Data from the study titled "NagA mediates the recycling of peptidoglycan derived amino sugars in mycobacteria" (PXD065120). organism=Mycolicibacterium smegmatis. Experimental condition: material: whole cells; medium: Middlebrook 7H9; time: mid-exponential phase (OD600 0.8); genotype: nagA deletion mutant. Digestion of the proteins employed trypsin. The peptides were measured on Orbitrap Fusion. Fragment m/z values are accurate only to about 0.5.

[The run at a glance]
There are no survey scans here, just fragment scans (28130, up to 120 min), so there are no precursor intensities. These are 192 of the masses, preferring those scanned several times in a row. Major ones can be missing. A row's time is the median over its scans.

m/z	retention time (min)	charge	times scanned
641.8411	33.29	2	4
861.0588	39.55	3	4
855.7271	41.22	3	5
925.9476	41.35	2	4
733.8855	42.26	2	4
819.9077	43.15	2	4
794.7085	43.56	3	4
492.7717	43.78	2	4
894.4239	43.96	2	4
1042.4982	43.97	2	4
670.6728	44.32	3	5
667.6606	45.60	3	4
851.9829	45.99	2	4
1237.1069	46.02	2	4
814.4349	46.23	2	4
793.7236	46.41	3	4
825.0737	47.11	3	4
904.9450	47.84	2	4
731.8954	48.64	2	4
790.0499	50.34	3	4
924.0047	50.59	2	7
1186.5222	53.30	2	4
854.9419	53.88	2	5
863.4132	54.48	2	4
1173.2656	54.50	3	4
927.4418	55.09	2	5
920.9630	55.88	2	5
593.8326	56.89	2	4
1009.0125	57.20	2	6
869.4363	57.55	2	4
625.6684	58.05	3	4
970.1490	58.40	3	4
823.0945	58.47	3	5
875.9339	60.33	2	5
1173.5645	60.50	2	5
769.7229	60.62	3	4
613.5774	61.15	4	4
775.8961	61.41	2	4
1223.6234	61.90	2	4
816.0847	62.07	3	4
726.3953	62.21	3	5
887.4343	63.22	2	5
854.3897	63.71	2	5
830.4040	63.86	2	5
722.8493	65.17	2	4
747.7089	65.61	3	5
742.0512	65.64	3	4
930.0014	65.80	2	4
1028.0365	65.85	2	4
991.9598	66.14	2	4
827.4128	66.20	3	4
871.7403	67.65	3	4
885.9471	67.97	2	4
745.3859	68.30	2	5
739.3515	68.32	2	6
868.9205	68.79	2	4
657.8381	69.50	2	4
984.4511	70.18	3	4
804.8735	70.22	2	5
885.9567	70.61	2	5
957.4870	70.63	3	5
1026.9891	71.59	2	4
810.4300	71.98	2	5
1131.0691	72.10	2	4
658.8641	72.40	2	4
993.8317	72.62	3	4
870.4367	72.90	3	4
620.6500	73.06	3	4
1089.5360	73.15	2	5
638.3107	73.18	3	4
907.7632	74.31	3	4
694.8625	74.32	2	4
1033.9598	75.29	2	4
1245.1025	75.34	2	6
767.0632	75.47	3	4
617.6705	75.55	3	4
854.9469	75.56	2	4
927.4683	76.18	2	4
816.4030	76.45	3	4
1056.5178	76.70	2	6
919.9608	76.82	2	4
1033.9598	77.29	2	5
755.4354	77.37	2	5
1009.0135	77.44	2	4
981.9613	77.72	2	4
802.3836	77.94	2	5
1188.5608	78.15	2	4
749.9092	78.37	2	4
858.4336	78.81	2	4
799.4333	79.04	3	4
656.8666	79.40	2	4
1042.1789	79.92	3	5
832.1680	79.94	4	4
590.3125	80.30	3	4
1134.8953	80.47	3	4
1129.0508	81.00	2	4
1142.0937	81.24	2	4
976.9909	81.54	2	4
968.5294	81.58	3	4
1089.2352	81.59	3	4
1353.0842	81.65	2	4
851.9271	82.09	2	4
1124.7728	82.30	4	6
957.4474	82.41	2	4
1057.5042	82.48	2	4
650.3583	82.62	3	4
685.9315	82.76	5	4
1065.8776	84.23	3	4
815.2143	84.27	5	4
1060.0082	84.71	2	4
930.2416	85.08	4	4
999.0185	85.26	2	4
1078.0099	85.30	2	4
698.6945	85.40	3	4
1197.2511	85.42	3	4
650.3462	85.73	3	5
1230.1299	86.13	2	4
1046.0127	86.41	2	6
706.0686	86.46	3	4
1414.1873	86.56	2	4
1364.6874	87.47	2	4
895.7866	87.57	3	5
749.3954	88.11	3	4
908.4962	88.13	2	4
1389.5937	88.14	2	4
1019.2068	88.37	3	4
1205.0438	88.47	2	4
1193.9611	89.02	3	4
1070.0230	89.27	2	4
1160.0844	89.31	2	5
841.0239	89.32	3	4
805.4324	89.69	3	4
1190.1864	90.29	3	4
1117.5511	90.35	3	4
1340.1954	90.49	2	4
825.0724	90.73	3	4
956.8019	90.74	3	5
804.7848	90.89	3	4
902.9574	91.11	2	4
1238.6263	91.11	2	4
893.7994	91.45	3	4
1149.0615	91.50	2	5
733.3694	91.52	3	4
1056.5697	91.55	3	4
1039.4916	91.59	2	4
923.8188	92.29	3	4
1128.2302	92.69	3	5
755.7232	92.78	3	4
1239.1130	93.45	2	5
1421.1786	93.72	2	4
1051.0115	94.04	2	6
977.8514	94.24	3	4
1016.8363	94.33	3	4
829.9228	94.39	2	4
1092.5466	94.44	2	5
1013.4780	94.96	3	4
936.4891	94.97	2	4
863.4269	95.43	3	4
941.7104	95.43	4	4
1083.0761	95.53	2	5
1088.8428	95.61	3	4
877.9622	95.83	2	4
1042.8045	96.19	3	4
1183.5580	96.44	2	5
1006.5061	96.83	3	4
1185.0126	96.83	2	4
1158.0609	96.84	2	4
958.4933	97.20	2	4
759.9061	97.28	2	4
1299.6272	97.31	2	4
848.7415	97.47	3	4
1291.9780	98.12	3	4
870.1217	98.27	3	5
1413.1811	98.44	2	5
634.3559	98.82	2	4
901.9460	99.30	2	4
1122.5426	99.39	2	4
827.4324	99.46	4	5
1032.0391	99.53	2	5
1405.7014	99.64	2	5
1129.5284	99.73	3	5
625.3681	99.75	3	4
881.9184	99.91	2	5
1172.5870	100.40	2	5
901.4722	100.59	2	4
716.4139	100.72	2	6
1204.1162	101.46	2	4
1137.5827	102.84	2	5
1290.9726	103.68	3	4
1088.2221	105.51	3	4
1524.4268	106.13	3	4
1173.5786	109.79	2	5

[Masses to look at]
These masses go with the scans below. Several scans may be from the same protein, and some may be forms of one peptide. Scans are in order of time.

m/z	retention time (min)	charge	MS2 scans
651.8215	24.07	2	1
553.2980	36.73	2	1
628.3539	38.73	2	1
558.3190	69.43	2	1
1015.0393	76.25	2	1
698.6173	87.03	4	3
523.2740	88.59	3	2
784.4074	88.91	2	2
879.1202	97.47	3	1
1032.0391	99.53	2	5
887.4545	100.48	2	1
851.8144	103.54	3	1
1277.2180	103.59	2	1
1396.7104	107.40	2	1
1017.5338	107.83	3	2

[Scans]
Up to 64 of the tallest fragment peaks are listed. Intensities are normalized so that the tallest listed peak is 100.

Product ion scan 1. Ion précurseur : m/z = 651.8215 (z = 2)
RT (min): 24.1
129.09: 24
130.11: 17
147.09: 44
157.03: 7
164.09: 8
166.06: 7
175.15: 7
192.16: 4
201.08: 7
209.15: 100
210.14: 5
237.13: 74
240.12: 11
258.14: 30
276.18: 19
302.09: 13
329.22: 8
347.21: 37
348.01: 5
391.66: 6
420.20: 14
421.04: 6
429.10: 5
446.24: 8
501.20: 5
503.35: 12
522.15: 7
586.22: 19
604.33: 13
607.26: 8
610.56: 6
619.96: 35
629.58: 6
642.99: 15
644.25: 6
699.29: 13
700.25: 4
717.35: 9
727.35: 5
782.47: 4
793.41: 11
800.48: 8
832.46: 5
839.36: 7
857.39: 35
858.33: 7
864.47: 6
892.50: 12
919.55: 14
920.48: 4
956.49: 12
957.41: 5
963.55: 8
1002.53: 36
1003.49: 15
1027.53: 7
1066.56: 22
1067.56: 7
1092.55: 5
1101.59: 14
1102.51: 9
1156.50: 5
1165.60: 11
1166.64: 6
Explained peaks: 129.09 -> y1-18 | 147.09 -> y1 | 209.15 -> a2 | 237.13 -> b2 | 258.14 -> y2-18 | 276.18 -> y2 | 329.22 -> y3-18 | 347.21 -> y3 | 446.24 -> y4 | 503.35 -> y5 | 586.22 -> b5 | 604.33 -> y6 | 642.99 -> p-18^2+ | 699.29 -> b6 | 700.25 -> b6 M+1 | 717.35 -> y7 | 782.47 -> b7-18 | 800.48 -> b7 | 832.46 -> y8 | 839.36 -> b8-18 | 857.39 -> b8 | 858.33 -> b8 M+1 | 919.55 -> y9 | 920.48 -> y9 M+1 | 956.49 -> b9 | 957.41 -> b9 M+1 | 1027.53 -> b10 | 1066.56 -> y10 | 1067.56 -> y10 M+1 | 1156.50 -> b11 | 1165.60 -> y11 | 1166.64 -> y11 M+1
Sequence: HVM(ox)SDITGVAEK [99%]

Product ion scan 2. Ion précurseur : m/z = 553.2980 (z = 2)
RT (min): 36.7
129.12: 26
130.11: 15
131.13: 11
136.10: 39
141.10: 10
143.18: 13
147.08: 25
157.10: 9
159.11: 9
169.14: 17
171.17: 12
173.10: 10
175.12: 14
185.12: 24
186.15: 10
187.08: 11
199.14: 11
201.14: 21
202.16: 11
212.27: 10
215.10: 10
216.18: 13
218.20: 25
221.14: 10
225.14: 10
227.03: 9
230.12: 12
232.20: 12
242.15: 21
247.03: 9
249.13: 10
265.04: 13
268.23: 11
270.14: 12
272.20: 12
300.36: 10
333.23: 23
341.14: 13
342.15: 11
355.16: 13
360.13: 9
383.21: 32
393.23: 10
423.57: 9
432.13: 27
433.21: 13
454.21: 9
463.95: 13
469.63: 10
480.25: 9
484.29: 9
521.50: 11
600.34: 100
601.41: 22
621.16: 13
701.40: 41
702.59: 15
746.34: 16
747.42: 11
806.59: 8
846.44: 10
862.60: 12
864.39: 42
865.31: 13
Explained peaks: 129.12 -> b2 | 136.10 -> imm(Y) | 147.08 -> y1 | 201.14 -> y2-17 | 218.20 -> y2 | 242.15 -> b3 | 333.23 -> y3 | 432.13 -> y4 | 600.34 -> y6 | 601.41 -> y6 M+1 | 701.40 -> y7 | 702.59 -> y7 M+1 | 846.44 -> y8-18 | 864.39 -> y8 | 865.31 -> y8 M+1
Sequence: AGIYTPAVDAK [99%]

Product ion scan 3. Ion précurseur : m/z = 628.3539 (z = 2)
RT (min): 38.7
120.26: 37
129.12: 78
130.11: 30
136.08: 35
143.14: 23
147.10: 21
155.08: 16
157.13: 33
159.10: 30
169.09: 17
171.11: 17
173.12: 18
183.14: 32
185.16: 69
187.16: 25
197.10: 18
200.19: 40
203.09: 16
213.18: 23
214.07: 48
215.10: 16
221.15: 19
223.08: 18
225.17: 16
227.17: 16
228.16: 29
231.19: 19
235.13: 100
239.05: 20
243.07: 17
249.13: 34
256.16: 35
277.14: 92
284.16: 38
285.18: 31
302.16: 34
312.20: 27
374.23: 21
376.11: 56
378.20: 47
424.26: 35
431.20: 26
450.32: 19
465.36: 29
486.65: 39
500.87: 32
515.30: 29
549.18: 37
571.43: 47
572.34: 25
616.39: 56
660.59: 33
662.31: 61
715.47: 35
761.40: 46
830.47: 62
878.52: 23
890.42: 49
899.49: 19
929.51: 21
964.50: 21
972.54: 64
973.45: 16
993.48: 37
Explained peaks: 129.12 -> y1-18 | 147.10 -> y1 | 157.13 -> a2 | 185.16 -> b2 | 200.19 -> y2-18 | 228.16 -> a3 | 256.16 -> b3 | 374.23 -> y4 | 465.36 -> b6-18 or y10^2+ | 500.87 -> y11^2+ | 660.59 -> y7 | 830.47 -> y9 | 929.51 -> y10 | 964.50 -> b11-17
Sequence: IAAAVGINGDVGAK [99%]

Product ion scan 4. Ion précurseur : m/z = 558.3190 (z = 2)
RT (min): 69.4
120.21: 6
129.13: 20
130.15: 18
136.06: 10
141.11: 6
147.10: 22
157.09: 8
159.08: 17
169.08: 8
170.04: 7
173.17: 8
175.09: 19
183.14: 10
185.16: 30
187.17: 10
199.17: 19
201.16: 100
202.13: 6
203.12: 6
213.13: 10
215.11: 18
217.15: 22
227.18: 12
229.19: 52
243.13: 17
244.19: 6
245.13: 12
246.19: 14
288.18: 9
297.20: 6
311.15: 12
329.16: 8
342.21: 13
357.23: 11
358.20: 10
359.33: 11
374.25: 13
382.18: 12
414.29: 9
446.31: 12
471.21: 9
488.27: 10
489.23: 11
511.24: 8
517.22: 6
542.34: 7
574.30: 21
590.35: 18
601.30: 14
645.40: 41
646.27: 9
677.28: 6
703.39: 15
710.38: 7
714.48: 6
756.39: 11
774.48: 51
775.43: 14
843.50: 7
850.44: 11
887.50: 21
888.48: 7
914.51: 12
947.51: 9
Explained peaks: 129.13 -> y1-18 | 147.10 -> y1 | 201.16 -> a2 | 229.19 -> b2 | 246.19 -> y2 | 342.21 -> b3 | 359.33 -> y3 | 446.31 -> y4 | 471.21 -> b4 | 517.22 -> y5 | 542.34 -> b5 | 574.30 -> y6 | 645.40 -> y7 | 646.27 -> y7 M+1 | 756.39 -> y8-18 | 774.48 -> y8 | 775.43 -> y8 M+1 | 887.50 -> y9 | 888.48 -> y9 M+1
Sequence: DLIEAGASIVK [99%]

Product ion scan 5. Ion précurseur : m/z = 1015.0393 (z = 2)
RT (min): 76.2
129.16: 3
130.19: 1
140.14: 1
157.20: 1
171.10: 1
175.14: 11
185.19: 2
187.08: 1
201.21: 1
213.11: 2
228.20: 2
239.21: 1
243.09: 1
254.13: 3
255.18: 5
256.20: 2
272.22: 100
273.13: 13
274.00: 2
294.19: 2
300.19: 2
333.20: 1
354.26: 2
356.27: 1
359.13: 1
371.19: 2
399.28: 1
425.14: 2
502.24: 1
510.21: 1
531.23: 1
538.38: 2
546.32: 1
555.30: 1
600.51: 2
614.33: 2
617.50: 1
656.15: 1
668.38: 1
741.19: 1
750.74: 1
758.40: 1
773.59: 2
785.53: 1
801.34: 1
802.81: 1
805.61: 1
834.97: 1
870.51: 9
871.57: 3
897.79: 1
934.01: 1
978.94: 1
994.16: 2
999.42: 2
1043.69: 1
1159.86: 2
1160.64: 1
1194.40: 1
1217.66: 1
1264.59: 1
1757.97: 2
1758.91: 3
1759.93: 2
Explained peaks: 175.14 -> y1 | 254.13 -> y2-18 | 255.18 -> y2-17 | 256.20 -> b2 | 272.22 -> y2 | 354.26 -> b3-17 | 371.19 -> b3 | 870.51 -> b8 | 871.57 -> b8 M+1 | 999.42 -> b9-18 | 1757.97 -> b17
Sequence: VRDIALSDFVTAPVGTDPR [99%]

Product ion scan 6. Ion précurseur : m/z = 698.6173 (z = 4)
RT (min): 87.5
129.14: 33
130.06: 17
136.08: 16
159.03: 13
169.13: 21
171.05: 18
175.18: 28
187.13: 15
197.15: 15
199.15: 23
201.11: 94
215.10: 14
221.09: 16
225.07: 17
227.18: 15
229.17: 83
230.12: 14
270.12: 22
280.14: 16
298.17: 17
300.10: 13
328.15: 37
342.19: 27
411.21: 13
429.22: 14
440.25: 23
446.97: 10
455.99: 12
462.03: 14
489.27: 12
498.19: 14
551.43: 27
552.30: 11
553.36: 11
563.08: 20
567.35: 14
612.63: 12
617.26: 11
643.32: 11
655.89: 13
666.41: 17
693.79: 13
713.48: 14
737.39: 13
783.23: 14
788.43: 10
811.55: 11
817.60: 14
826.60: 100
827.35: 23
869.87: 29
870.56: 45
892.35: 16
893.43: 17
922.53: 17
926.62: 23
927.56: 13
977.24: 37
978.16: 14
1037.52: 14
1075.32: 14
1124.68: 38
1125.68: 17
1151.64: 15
Explained peaks: 175.18 -> y1 | 201.11 -> a2 | 229.17 -> b2 | 300.10 -> a3 | 328.15 -> b3 | 440.25 -> y3 | 553.36 -> y4 | 643.32 -> b6 | 655.89 -> y12^2+ | 666.41 -> y5 | 713.48 -> y13^2+ | 737.39 -> y6 | 826.60 -> y15^2+ | 869.87 -> y16^2+ | 922.53 -> y8 | 926.62 -> y17^2+ or b18-18^2+ | 977.24 -> y18^2+ | 1037.52 -> y9 | 1075.32 -> y20^2+ | 1124.68 -> y10
Sequence: DLVVDTPVTLSPEDSVSDANALLHKR [99%]

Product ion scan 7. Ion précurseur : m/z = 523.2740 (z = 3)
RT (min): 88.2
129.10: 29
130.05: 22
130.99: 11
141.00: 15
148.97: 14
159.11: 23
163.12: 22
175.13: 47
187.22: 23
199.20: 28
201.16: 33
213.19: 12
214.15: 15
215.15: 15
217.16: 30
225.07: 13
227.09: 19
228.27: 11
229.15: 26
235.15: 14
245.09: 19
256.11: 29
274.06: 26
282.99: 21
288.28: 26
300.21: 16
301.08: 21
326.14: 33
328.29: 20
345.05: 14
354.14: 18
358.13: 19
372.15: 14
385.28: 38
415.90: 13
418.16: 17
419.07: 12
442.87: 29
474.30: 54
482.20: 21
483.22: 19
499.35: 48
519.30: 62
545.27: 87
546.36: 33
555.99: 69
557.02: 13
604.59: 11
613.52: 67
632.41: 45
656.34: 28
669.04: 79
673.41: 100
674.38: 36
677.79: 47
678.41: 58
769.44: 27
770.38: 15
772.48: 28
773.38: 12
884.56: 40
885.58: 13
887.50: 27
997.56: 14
Explained peaks: 175.13 -> y1 | 214.15 -> b3 | 256.11 -> y2-18 | 274.06 -> y2 | 385.28 -> y7^2+ | 418.16 -> y4 | 442.87 -> y8^2+ | 499.35 -> y9^2+ | 519.30 -> y5 | 555.99 -> y10^2+ | 613.52 -> y11^2+ | 632.41 -> y6 | 677.79 -> y12^2+ | 769.44 -> y7 | 770.38 -> y7 M+1 | 884.56 -> y8 | 885.58 -> y8 M+1 | 997.56 -> y9
Sequence: GGVEDLLDHITSGVR [99%]

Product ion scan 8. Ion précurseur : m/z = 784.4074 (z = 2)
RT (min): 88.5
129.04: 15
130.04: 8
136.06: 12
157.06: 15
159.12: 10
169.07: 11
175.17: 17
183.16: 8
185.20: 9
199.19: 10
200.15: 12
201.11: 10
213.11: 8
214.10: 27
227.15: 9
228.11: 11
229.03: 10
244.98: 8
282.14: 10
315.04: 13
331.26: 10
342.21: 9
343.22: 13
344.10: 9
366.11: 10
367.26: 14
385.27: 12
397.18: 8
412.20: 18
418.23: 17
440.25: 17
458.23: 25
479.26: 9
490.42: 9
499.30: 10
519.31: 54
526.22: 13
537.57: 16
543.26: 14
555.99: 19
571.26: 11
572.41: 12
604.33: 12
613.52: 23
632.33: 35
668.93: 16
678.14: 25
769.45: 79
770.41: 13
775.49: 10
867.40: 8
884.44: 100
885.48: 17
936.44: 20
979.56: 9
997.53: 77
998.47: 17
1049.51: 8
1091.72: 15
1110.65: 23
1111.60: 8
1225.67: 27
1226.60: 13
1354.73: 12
The same neutral mass as scan 7, in a different charge state and at about the same time. The peaks in common include that scan's y7, y7^2+, y8, y9, y9^2+, y10^2+, y11^2+ and y12^2+.
Explained peaks: 175.17 -> y1 | 214.10 -> b3 | 331.26 -> y3 | 343.22 -> b4 | 385.27 -> y7^2+ | 418.23 -> y4 | 440.25 -> b5-18 | 458.23 -> b5 | 499.30 -> y9^2+ | 519.31 -> y5 | 543.26 -> a6 | 555.99 -> y10^2+ | 571.26 -> b6 | 613.52 -> y11^2+ | 632.33 -> y6 | 678.14 -> y12^2+ | 769.45 -> y7 | 770.41 -> y7 M+1 | 775.49 -> p-18^2+ | 867.40 -> y8-17 | 884.44 -> y8 | 885.48 -> y8 M+1 | 936.44 -> b9 | 979.56 -> y9-18 | 997.53 -> y9 | 998.47 -> y9 M+1 | 1049.51 -> b10 | 1110.65 -> y10 | 1111.60 -> y10 M+1 | 1225.67 -> y11 | 1226.60 -> y11 M+1 | 1354.73 -> y12
Sequence: GGVEDLLDHITSGVR [99%]

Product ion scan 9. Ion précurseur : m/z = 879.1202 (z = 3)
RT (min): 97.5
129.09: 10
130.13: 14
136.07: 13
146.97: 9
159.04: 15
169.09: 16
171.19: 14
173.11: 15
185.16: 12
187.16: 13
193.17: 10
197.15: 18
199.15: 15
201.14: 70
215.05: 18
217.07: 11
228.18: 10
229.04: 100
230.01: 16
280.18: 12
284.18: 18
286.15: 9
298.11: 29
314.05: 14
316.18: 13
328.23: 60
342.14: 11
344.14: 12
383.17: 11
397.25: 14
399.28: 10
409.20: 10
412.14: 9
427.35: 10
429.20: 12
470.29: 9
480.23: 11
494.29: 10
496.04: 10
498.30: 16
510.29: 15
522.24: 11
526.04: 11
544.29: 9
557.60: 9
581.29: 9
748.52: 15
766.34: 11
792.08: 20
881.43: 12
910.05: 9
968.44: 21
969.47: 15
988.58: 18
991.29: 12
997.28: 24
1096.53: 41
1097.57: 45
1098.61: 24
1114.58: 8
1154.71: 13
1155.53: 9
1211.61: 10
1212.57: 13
Compared with scan 6, this peptide measures about 156.10 Da lighter. Shared peaks include that scan's b2 and b3. Shifted by that mass: that scan's y3 to 284.18 (y2 here), y4 to 397.25 (y3 here), y5 to 510.29 (y4 here), y6 to 581.29 (y5 here), y8 to 766.34 (y7 here).
Explained peaks: 129.09 -> y1-18 | 146.97 -> y1 | 199.15 -> y3^2+ | 201.14 -> a2 | 229.04 -> b2 | 284.18 -> y2 | 328.23 -> b3 | 397.25 -> y3 | 409.20 -> b4-18 | 427.35 -> b4 | 510.29 -> y4 | 581.29 -> y5 | 748.52 -> y14^2+ | 766.34 -> y7 | 792.08 -> y15^2+ | 881.43 -> y8 | 968.44 -> y9 | 969.47 -> y9 M+1 | 997.28 -> y19^2+ | 1096.53 -> y21-18^2+ or y21-17^2+ | 1154.71 -> y22^2+ or y11
Sequence: DLVVDTPVTLSPEDSVSDANALLHK [99%]

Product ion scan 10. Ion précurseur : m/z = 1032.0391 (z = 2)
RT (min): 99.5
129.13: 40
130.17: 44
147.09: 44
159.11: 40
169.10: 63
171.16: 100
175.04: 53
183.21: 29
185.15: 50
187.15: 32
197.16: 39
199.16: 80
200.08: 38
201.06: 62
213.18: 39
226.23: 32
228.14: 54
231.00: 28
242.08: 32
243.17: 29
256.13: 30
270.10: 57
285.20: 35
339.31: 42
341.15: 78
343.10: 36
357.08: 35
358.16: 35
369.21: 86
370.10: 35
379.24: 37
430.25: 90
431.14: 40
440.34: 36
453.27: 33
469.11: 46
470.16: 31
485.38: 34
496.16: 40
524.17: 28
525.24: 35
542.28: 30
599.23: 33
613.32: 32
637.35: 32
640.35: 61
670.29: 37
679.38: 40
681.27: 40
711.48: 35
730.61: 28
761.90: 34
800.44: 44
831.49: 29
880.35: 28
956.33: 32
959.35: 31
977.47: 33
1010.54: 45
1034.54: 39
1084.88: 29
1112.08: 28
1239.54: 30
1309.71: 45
Explained peaks: 159.11 -> imm(W) | 171.16 -> a2 | 187.15 -> y1-18 | 199.16 -> b2 | 369.21 -> b4 | 430.25 -> y4 | 640.35 -> y6 | 1034.54 -> y10 | 1309.71 -> y13
Sequence: VVLGVQSAAGFAEGHPLPAGW [90%]

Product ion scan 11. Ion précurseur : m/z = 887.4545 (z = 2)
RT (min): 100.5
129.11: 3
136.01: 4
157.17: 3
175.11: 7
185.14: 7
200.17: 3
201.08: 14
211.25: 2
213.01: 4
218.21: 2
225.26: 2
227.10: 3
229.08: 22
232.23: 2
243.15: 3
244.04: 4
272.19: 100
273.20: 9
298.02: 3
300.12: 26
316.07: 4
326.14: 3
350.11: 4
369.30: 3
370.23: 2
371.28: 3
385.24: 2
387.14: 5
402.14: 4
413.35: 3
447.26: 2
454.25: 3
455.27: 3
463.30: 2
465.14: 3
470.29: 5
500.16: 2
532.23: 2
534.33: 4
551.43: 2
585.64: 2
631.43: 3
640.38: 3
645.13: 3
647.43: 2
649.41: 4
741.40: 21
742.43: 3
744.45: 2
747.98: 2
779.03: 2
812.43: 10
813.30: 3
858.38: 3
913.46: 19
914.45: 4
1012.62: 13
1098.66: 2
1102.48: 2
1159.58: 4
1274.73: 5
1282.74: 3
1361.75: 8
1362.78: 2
Explained peaks: 157.17 -> y1-18 | 175.11 -> y1 | 201.08 -> a2 | 211.25 -> b2-18 | 229.08 -> b2 | 272.19 -> y2 or a3 | 300.12 -> b3 | 385.24 -> a4 | 387.14 -> y3 | 413.35 -> b4 | 470.29 -> y4-18 | 500.16 -> b5 | 741.40 -> y7 | 742.43 -> y7 M+1 | 744.45 -> b7-18 | 812.43 -> y8 | 813.30 -> y8 M+1 | 913.46 -> y9 | 914.45 -> y9 M+1 | 1012.62 -> y10 | 1159.58 -> y11 | 1274.73 -> y12 | 1361.75 -> y13 | 1362.78 -> y13 M+1
Sequence: DIALSDFVTAPVGTDPR [99%]

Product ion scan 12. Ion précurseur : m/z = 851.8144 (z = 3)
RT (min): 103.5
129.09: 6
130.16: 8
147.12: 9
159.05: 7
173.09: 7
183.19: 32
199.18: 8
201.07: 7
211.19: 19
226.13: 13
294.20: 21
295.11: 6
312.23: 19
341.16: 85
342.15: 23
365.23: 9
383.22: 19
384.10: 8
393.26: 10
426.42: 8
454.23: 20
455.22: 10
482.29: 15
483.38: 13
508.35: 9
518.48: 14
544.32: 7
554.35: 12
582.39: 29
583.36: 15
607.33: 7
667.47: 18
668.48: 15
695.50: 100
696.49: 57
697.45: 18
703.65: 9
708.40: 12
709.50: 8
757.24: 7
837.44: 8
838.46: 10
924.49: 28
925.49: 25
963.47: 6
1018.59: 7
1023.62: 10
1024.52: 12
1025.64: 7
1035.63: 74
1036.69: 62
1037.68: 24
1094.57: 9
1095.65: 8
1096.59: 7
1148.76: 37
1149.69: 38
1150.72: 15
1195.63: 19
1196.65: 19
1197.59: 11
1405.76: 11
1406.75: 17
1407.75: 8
Explained peaks: 130.16 -> y1-17 | 147.12 -> y1 | 393.26 -> y3 | 508.35 -> y4 | 518.48 -> b10^2+ | 582.39 -> b6 | 607.33 -> y5 | 667.47 -> a7 | 695.50 -> b7 | 696.49 -> b7 M+1 | 703.65 -> y13^2+ | 708.40 -> y6 | 837.44 -> y7 | 924.49 -> y8 | 1018.59 -> b10-17 | 1023.62 -> y9 or b20^2+ | 1035.63 -> b10 | 1036.69 -> b10 M+1 | 1094.57 -> y10 | 1148.76 -> b11 | 1195.63 -> y11 | 1405.76 -> y13
Sequence: RGGIVVLPQDLPITAVSETVDFVK [99%]

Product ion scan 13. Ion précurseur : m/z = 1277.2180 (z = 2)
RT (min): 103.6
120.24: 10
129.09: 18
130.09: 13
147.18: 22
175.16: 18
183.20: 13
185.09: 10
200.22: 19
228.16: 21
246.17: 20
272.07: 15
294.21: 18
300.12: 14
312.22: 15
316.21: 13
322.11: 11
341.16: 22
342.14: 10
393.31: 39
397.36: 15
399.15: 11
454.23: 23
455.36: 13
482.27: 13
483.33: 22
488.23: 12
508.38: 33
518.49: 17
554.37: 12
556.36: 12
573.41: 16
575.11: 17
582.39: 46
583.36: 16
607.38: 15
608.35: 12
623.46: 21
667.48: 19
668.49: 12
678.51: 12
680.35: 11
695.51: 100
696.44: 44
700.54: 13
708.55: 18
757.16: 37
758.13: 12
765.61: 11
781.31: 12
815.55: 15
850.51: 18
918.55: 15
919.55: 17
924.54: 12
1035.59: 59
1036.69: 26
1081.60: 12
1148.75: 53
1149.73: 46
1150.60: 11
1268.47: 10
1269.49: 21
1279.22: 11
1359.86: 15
The same neutral mass as scan 12, at another charge and at about the same time. Recurring here: scan 12's b10, b11, y1, y3, y4, y5, y6 and y8.
Explained peaks: 120.24 -> imm(F) | 129.09 -> a1 or y1-18 | 147.18 -> y1 | 228.16 -> y2-18 | 246.17 -> y2 | 393.31 -> y3 | 483.33 -> b5 | 508.38 -> y4 | 554.37 -> a6 | 582.39 -> b6 | 583.36 -> b6 M+1 | 607.38 -> y5 | 623.46 -> b12^2+ | 667.48 -> a7 | 678.51 -> b7-17 | 695.51 -> b7 | 696.44 -> b7 M+1 | 708.55 -> y6 | 757.16 -> b15-18^2+ | 815.55 -> b16^2+ | 924.54 -> y8 | 1035.59 -> b10 | 1036.69 -> b10 M+1 | 1148.75 -> b11 | 1149.73 -> b11 M+1 | 1268.47 -> p-18^2+
Sequence: RGGIVVLPQDLPITAVSETVDFVK [99%]

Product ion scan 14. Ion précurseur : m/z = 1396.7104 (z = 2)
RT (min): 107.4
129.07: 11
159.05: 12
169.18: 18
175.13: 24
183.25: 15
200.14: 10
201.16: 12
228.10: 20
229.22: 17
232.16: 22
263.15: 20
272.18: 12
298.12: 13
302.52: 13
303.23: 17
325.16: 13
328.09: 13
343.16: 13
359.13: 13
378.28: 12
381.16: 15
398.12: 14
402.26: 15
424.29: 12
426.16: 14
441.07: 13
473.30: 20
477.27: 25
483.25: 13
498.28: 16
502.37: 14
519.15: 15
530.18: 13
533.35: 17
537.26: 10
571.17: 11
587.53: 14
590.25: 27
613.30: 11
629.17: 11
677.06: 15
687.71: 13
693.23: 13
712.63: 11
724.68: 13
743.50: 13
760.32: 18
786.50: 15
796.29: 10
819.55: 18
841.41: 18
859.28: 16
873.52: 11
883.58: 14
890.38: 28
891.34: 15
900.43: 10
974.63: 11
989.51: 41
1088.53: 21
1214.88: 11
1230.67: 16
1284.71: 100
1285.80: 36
Explained peaks: 175.13 -> y1 | 232.16 -> y2 | 263.15 -> b2 | 303.23 -> y3 | 402.26 -> y4 | 473.30 -> y5 | 477.27 -> b4 | 590.25 -> b5 | 760.32 -> b7-18 | 819.55 -> y8 | 890.38 -> y9 | 891.34 -> y9 M+1 | 989.51 -> y10 | 1088.53 -> y11 | 1284.71 -> y13 | 1285.80 -> y13 M+1
Sequence: FDVDLSTVDGSGTTIPVVVANMTAVAGR [99%]

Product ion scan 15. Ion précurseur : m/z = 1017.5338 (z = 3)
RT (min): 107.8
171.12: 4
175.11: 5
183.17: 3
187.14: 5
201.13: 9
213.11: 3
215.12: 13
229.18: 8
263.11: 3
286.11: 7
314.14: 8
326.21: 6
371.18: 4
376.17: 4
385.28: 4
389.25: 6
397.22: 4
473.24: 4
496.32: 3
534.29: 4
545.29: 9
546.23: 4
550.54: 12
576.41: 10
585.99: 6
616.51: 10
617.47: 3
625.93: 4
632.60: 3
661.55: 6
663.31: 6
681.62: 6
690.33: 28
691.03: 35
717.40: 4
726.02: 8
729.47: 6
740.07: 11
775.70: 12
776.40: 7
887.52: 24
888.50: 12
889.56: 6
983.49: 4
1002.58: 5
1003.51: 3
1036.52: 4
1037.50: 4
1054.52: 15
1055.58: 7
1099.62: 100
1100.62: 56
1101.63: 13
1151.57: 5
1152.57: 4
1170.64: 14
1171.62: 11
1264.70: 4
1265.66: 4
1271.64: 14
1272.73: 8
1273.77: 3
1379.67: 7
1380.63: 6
Explained peaks: 175.11 -> y1 | 201.13 -> a2 | 229.18 -> b2 | 371.18 -> y3-18 | 376.17 -> b3 | 389.25 -> y3 | 473.24 -> b4-18 | 545.29 -> y5 | 546.23 -> y5 M+1 | 550.54 -> y11^2+ | 576.41 -> b10^2+ | 585.99 -> y12^2+ | 616.51 -> y6 | 617.47 -> y6 M+1 | 690.33 -> b12^2+ | 717.40 -> b6 | 729.47 -> y7 | 740.07 -> b13^2+ | 775.70 -> b14^2+ | 887.52 -> y9 | 888.50 -> y9 M+1 | 983.49 -> b8 | 1002.58 -> y10 | 1003.51 -> y10 M+1 | 1036.52 -> b9-18 | 1054.52 -> b9 | 1055.58 -> b9 M+1 | 1099.62 -> y11 | 1100.62 -> y11 M+1 | 1151.57 -> b10 | 1152.57 -> b10 M+1 | 1170.64 -> y12 | 1171.62 -> y12 M+1 | 1264.70 -> b11 | 1265.66 -> b11 M+1 | 1271.64 -> y13 | 1272.73 -> y13 M+1 | 1379.67 -> b12 | 1380.63 -> b12 M+1
Sequence: EVFDLLEHAPIDVAVMTAPDGTLAGVLTR [99%]

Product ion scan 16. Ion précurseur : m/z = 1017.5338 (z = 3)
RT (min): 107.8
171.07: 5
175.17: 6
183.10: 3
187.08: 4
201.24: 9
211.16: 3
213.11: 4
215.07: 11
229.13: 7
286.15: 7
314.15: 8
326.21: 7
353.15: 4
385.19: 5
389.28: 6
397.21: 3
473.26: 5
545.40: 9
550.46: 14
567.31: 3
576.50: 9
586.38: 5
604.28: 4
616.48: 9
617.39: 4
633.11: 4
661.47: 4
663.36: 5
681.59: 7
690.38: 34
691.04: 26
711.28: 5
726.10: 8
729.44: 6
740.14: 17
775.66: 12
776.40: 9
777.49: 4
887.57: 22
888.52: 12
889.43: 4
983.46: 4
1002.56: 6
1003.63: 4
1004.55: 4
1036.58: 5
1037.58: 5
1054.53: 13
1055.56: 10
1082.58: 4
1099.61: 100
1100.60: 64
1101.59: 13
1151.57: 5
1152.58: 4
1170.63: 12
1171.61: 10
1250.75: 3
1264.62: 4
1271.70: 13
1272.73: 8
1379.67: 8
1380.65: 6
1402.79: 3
Same precursor as scan 15 and at about the same time. Shared peaks include scan 15's y6, y7, y9, y10, y11, y11^2+, y12 and y13.
Explained peaks: 175.17 -> y1 | 201.24 -> a2 | 211.16 -> b2-18 | 229.13 -> b2 | 389.28 -> y3 | 473.26 -> b4-18 | 545.40 -> y5 | 550.46 -> y11^2+ | 576.50 -> b10^2+ | 604.28 -> b5 | 616.48 -> y6 | 617.39 -> y6 M+1 | 690.38 -> b12^2+ | 729.44 -> y7 | 740.14 -> b13^2+ | 775.66 -> b14^2+ | 887.57 -> y9 | 888.52 -> y9 M+1 | 983.46 -> b8 | 1002.56 -> y10 | 1003.63 -> y10 M+1 | 1036.58 -> b9-18 | 1054.53 -> b9 | 1055.56 -> b9 M+1 | 1099.61 -> y11 | 1100.60 -> y11 M+1 | 1151.57 -> b10 | 1152.58 -> b10 M+1 | 1170.63 -> y12 | 1171.61 -> y12 M+1 | 1264.62 -> b11 | 1271.70 -> y13 | 1272.73 -> y13 M+1 | 1379.67 -> b12 | 1380.65 -> b12 M+1 | 1402.79 -> y14
Sequence: EVFDLLEHAPIDVAVMTAPDGTLAGVLTR [99%]

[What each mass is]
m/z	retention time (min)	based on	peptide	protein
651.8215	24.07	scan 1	HVM(ox)SDITGVAEK	Betaine-aldehyde dehydrogenase (I7FYK1)
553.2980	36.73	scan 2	AGIYTPAVDAK	guaB1
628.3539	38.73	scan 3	IAAAVGINGDVGAK	guaB1
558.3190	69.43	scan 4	DLIEAGASIVK	guaB1
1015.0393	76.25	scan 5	VRDIALSDFVTAPVGTDPR	guaB1
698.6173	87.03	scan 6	DLVVDTPVTLSPEDSVSDANALLHKR	guaB1
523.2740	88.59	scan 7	GGVEDLLDHITSGVR	guaB1
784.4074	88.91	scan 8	GGVEDLLDHITSGVR	guaB1
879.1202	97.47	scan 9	DLVVDTPVTLSPEDSVSDANALLHK	guaB1
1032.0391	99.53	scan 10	VVLGVQSAAGFAEGHPLPAGW	guaB1
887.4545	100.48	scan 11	DIALSDFVTAPVGTDPR	guaB1
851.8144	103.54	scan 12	RGGIVVLPQDLPITAVSETVDFVK	guaB1
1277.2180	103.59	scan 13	RGGIVVLPQDLPITAVSETVDFVK	guaB1
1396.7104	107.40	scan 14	FDVDLSTVDGSGTTIPVVVANMTAVAGR	guaB1
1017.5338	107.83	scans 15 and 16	EVFDLLEHAPIDVAVMTAPDGTLAGVLTR	guaB1

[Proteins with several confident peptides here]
- Scans 2, 3, 4, 5, 6, 7, 8, 9, 10, 11, 12, 13, 14, 15 and 16: 12 peptides of GMP reductase (guaB1, A0QYE8). These scans cover residues 31-58, 67-90, 93-118, 149-196, 202-212, 217-230, 283-293, 426-440 and 458-478 of its 478 residues.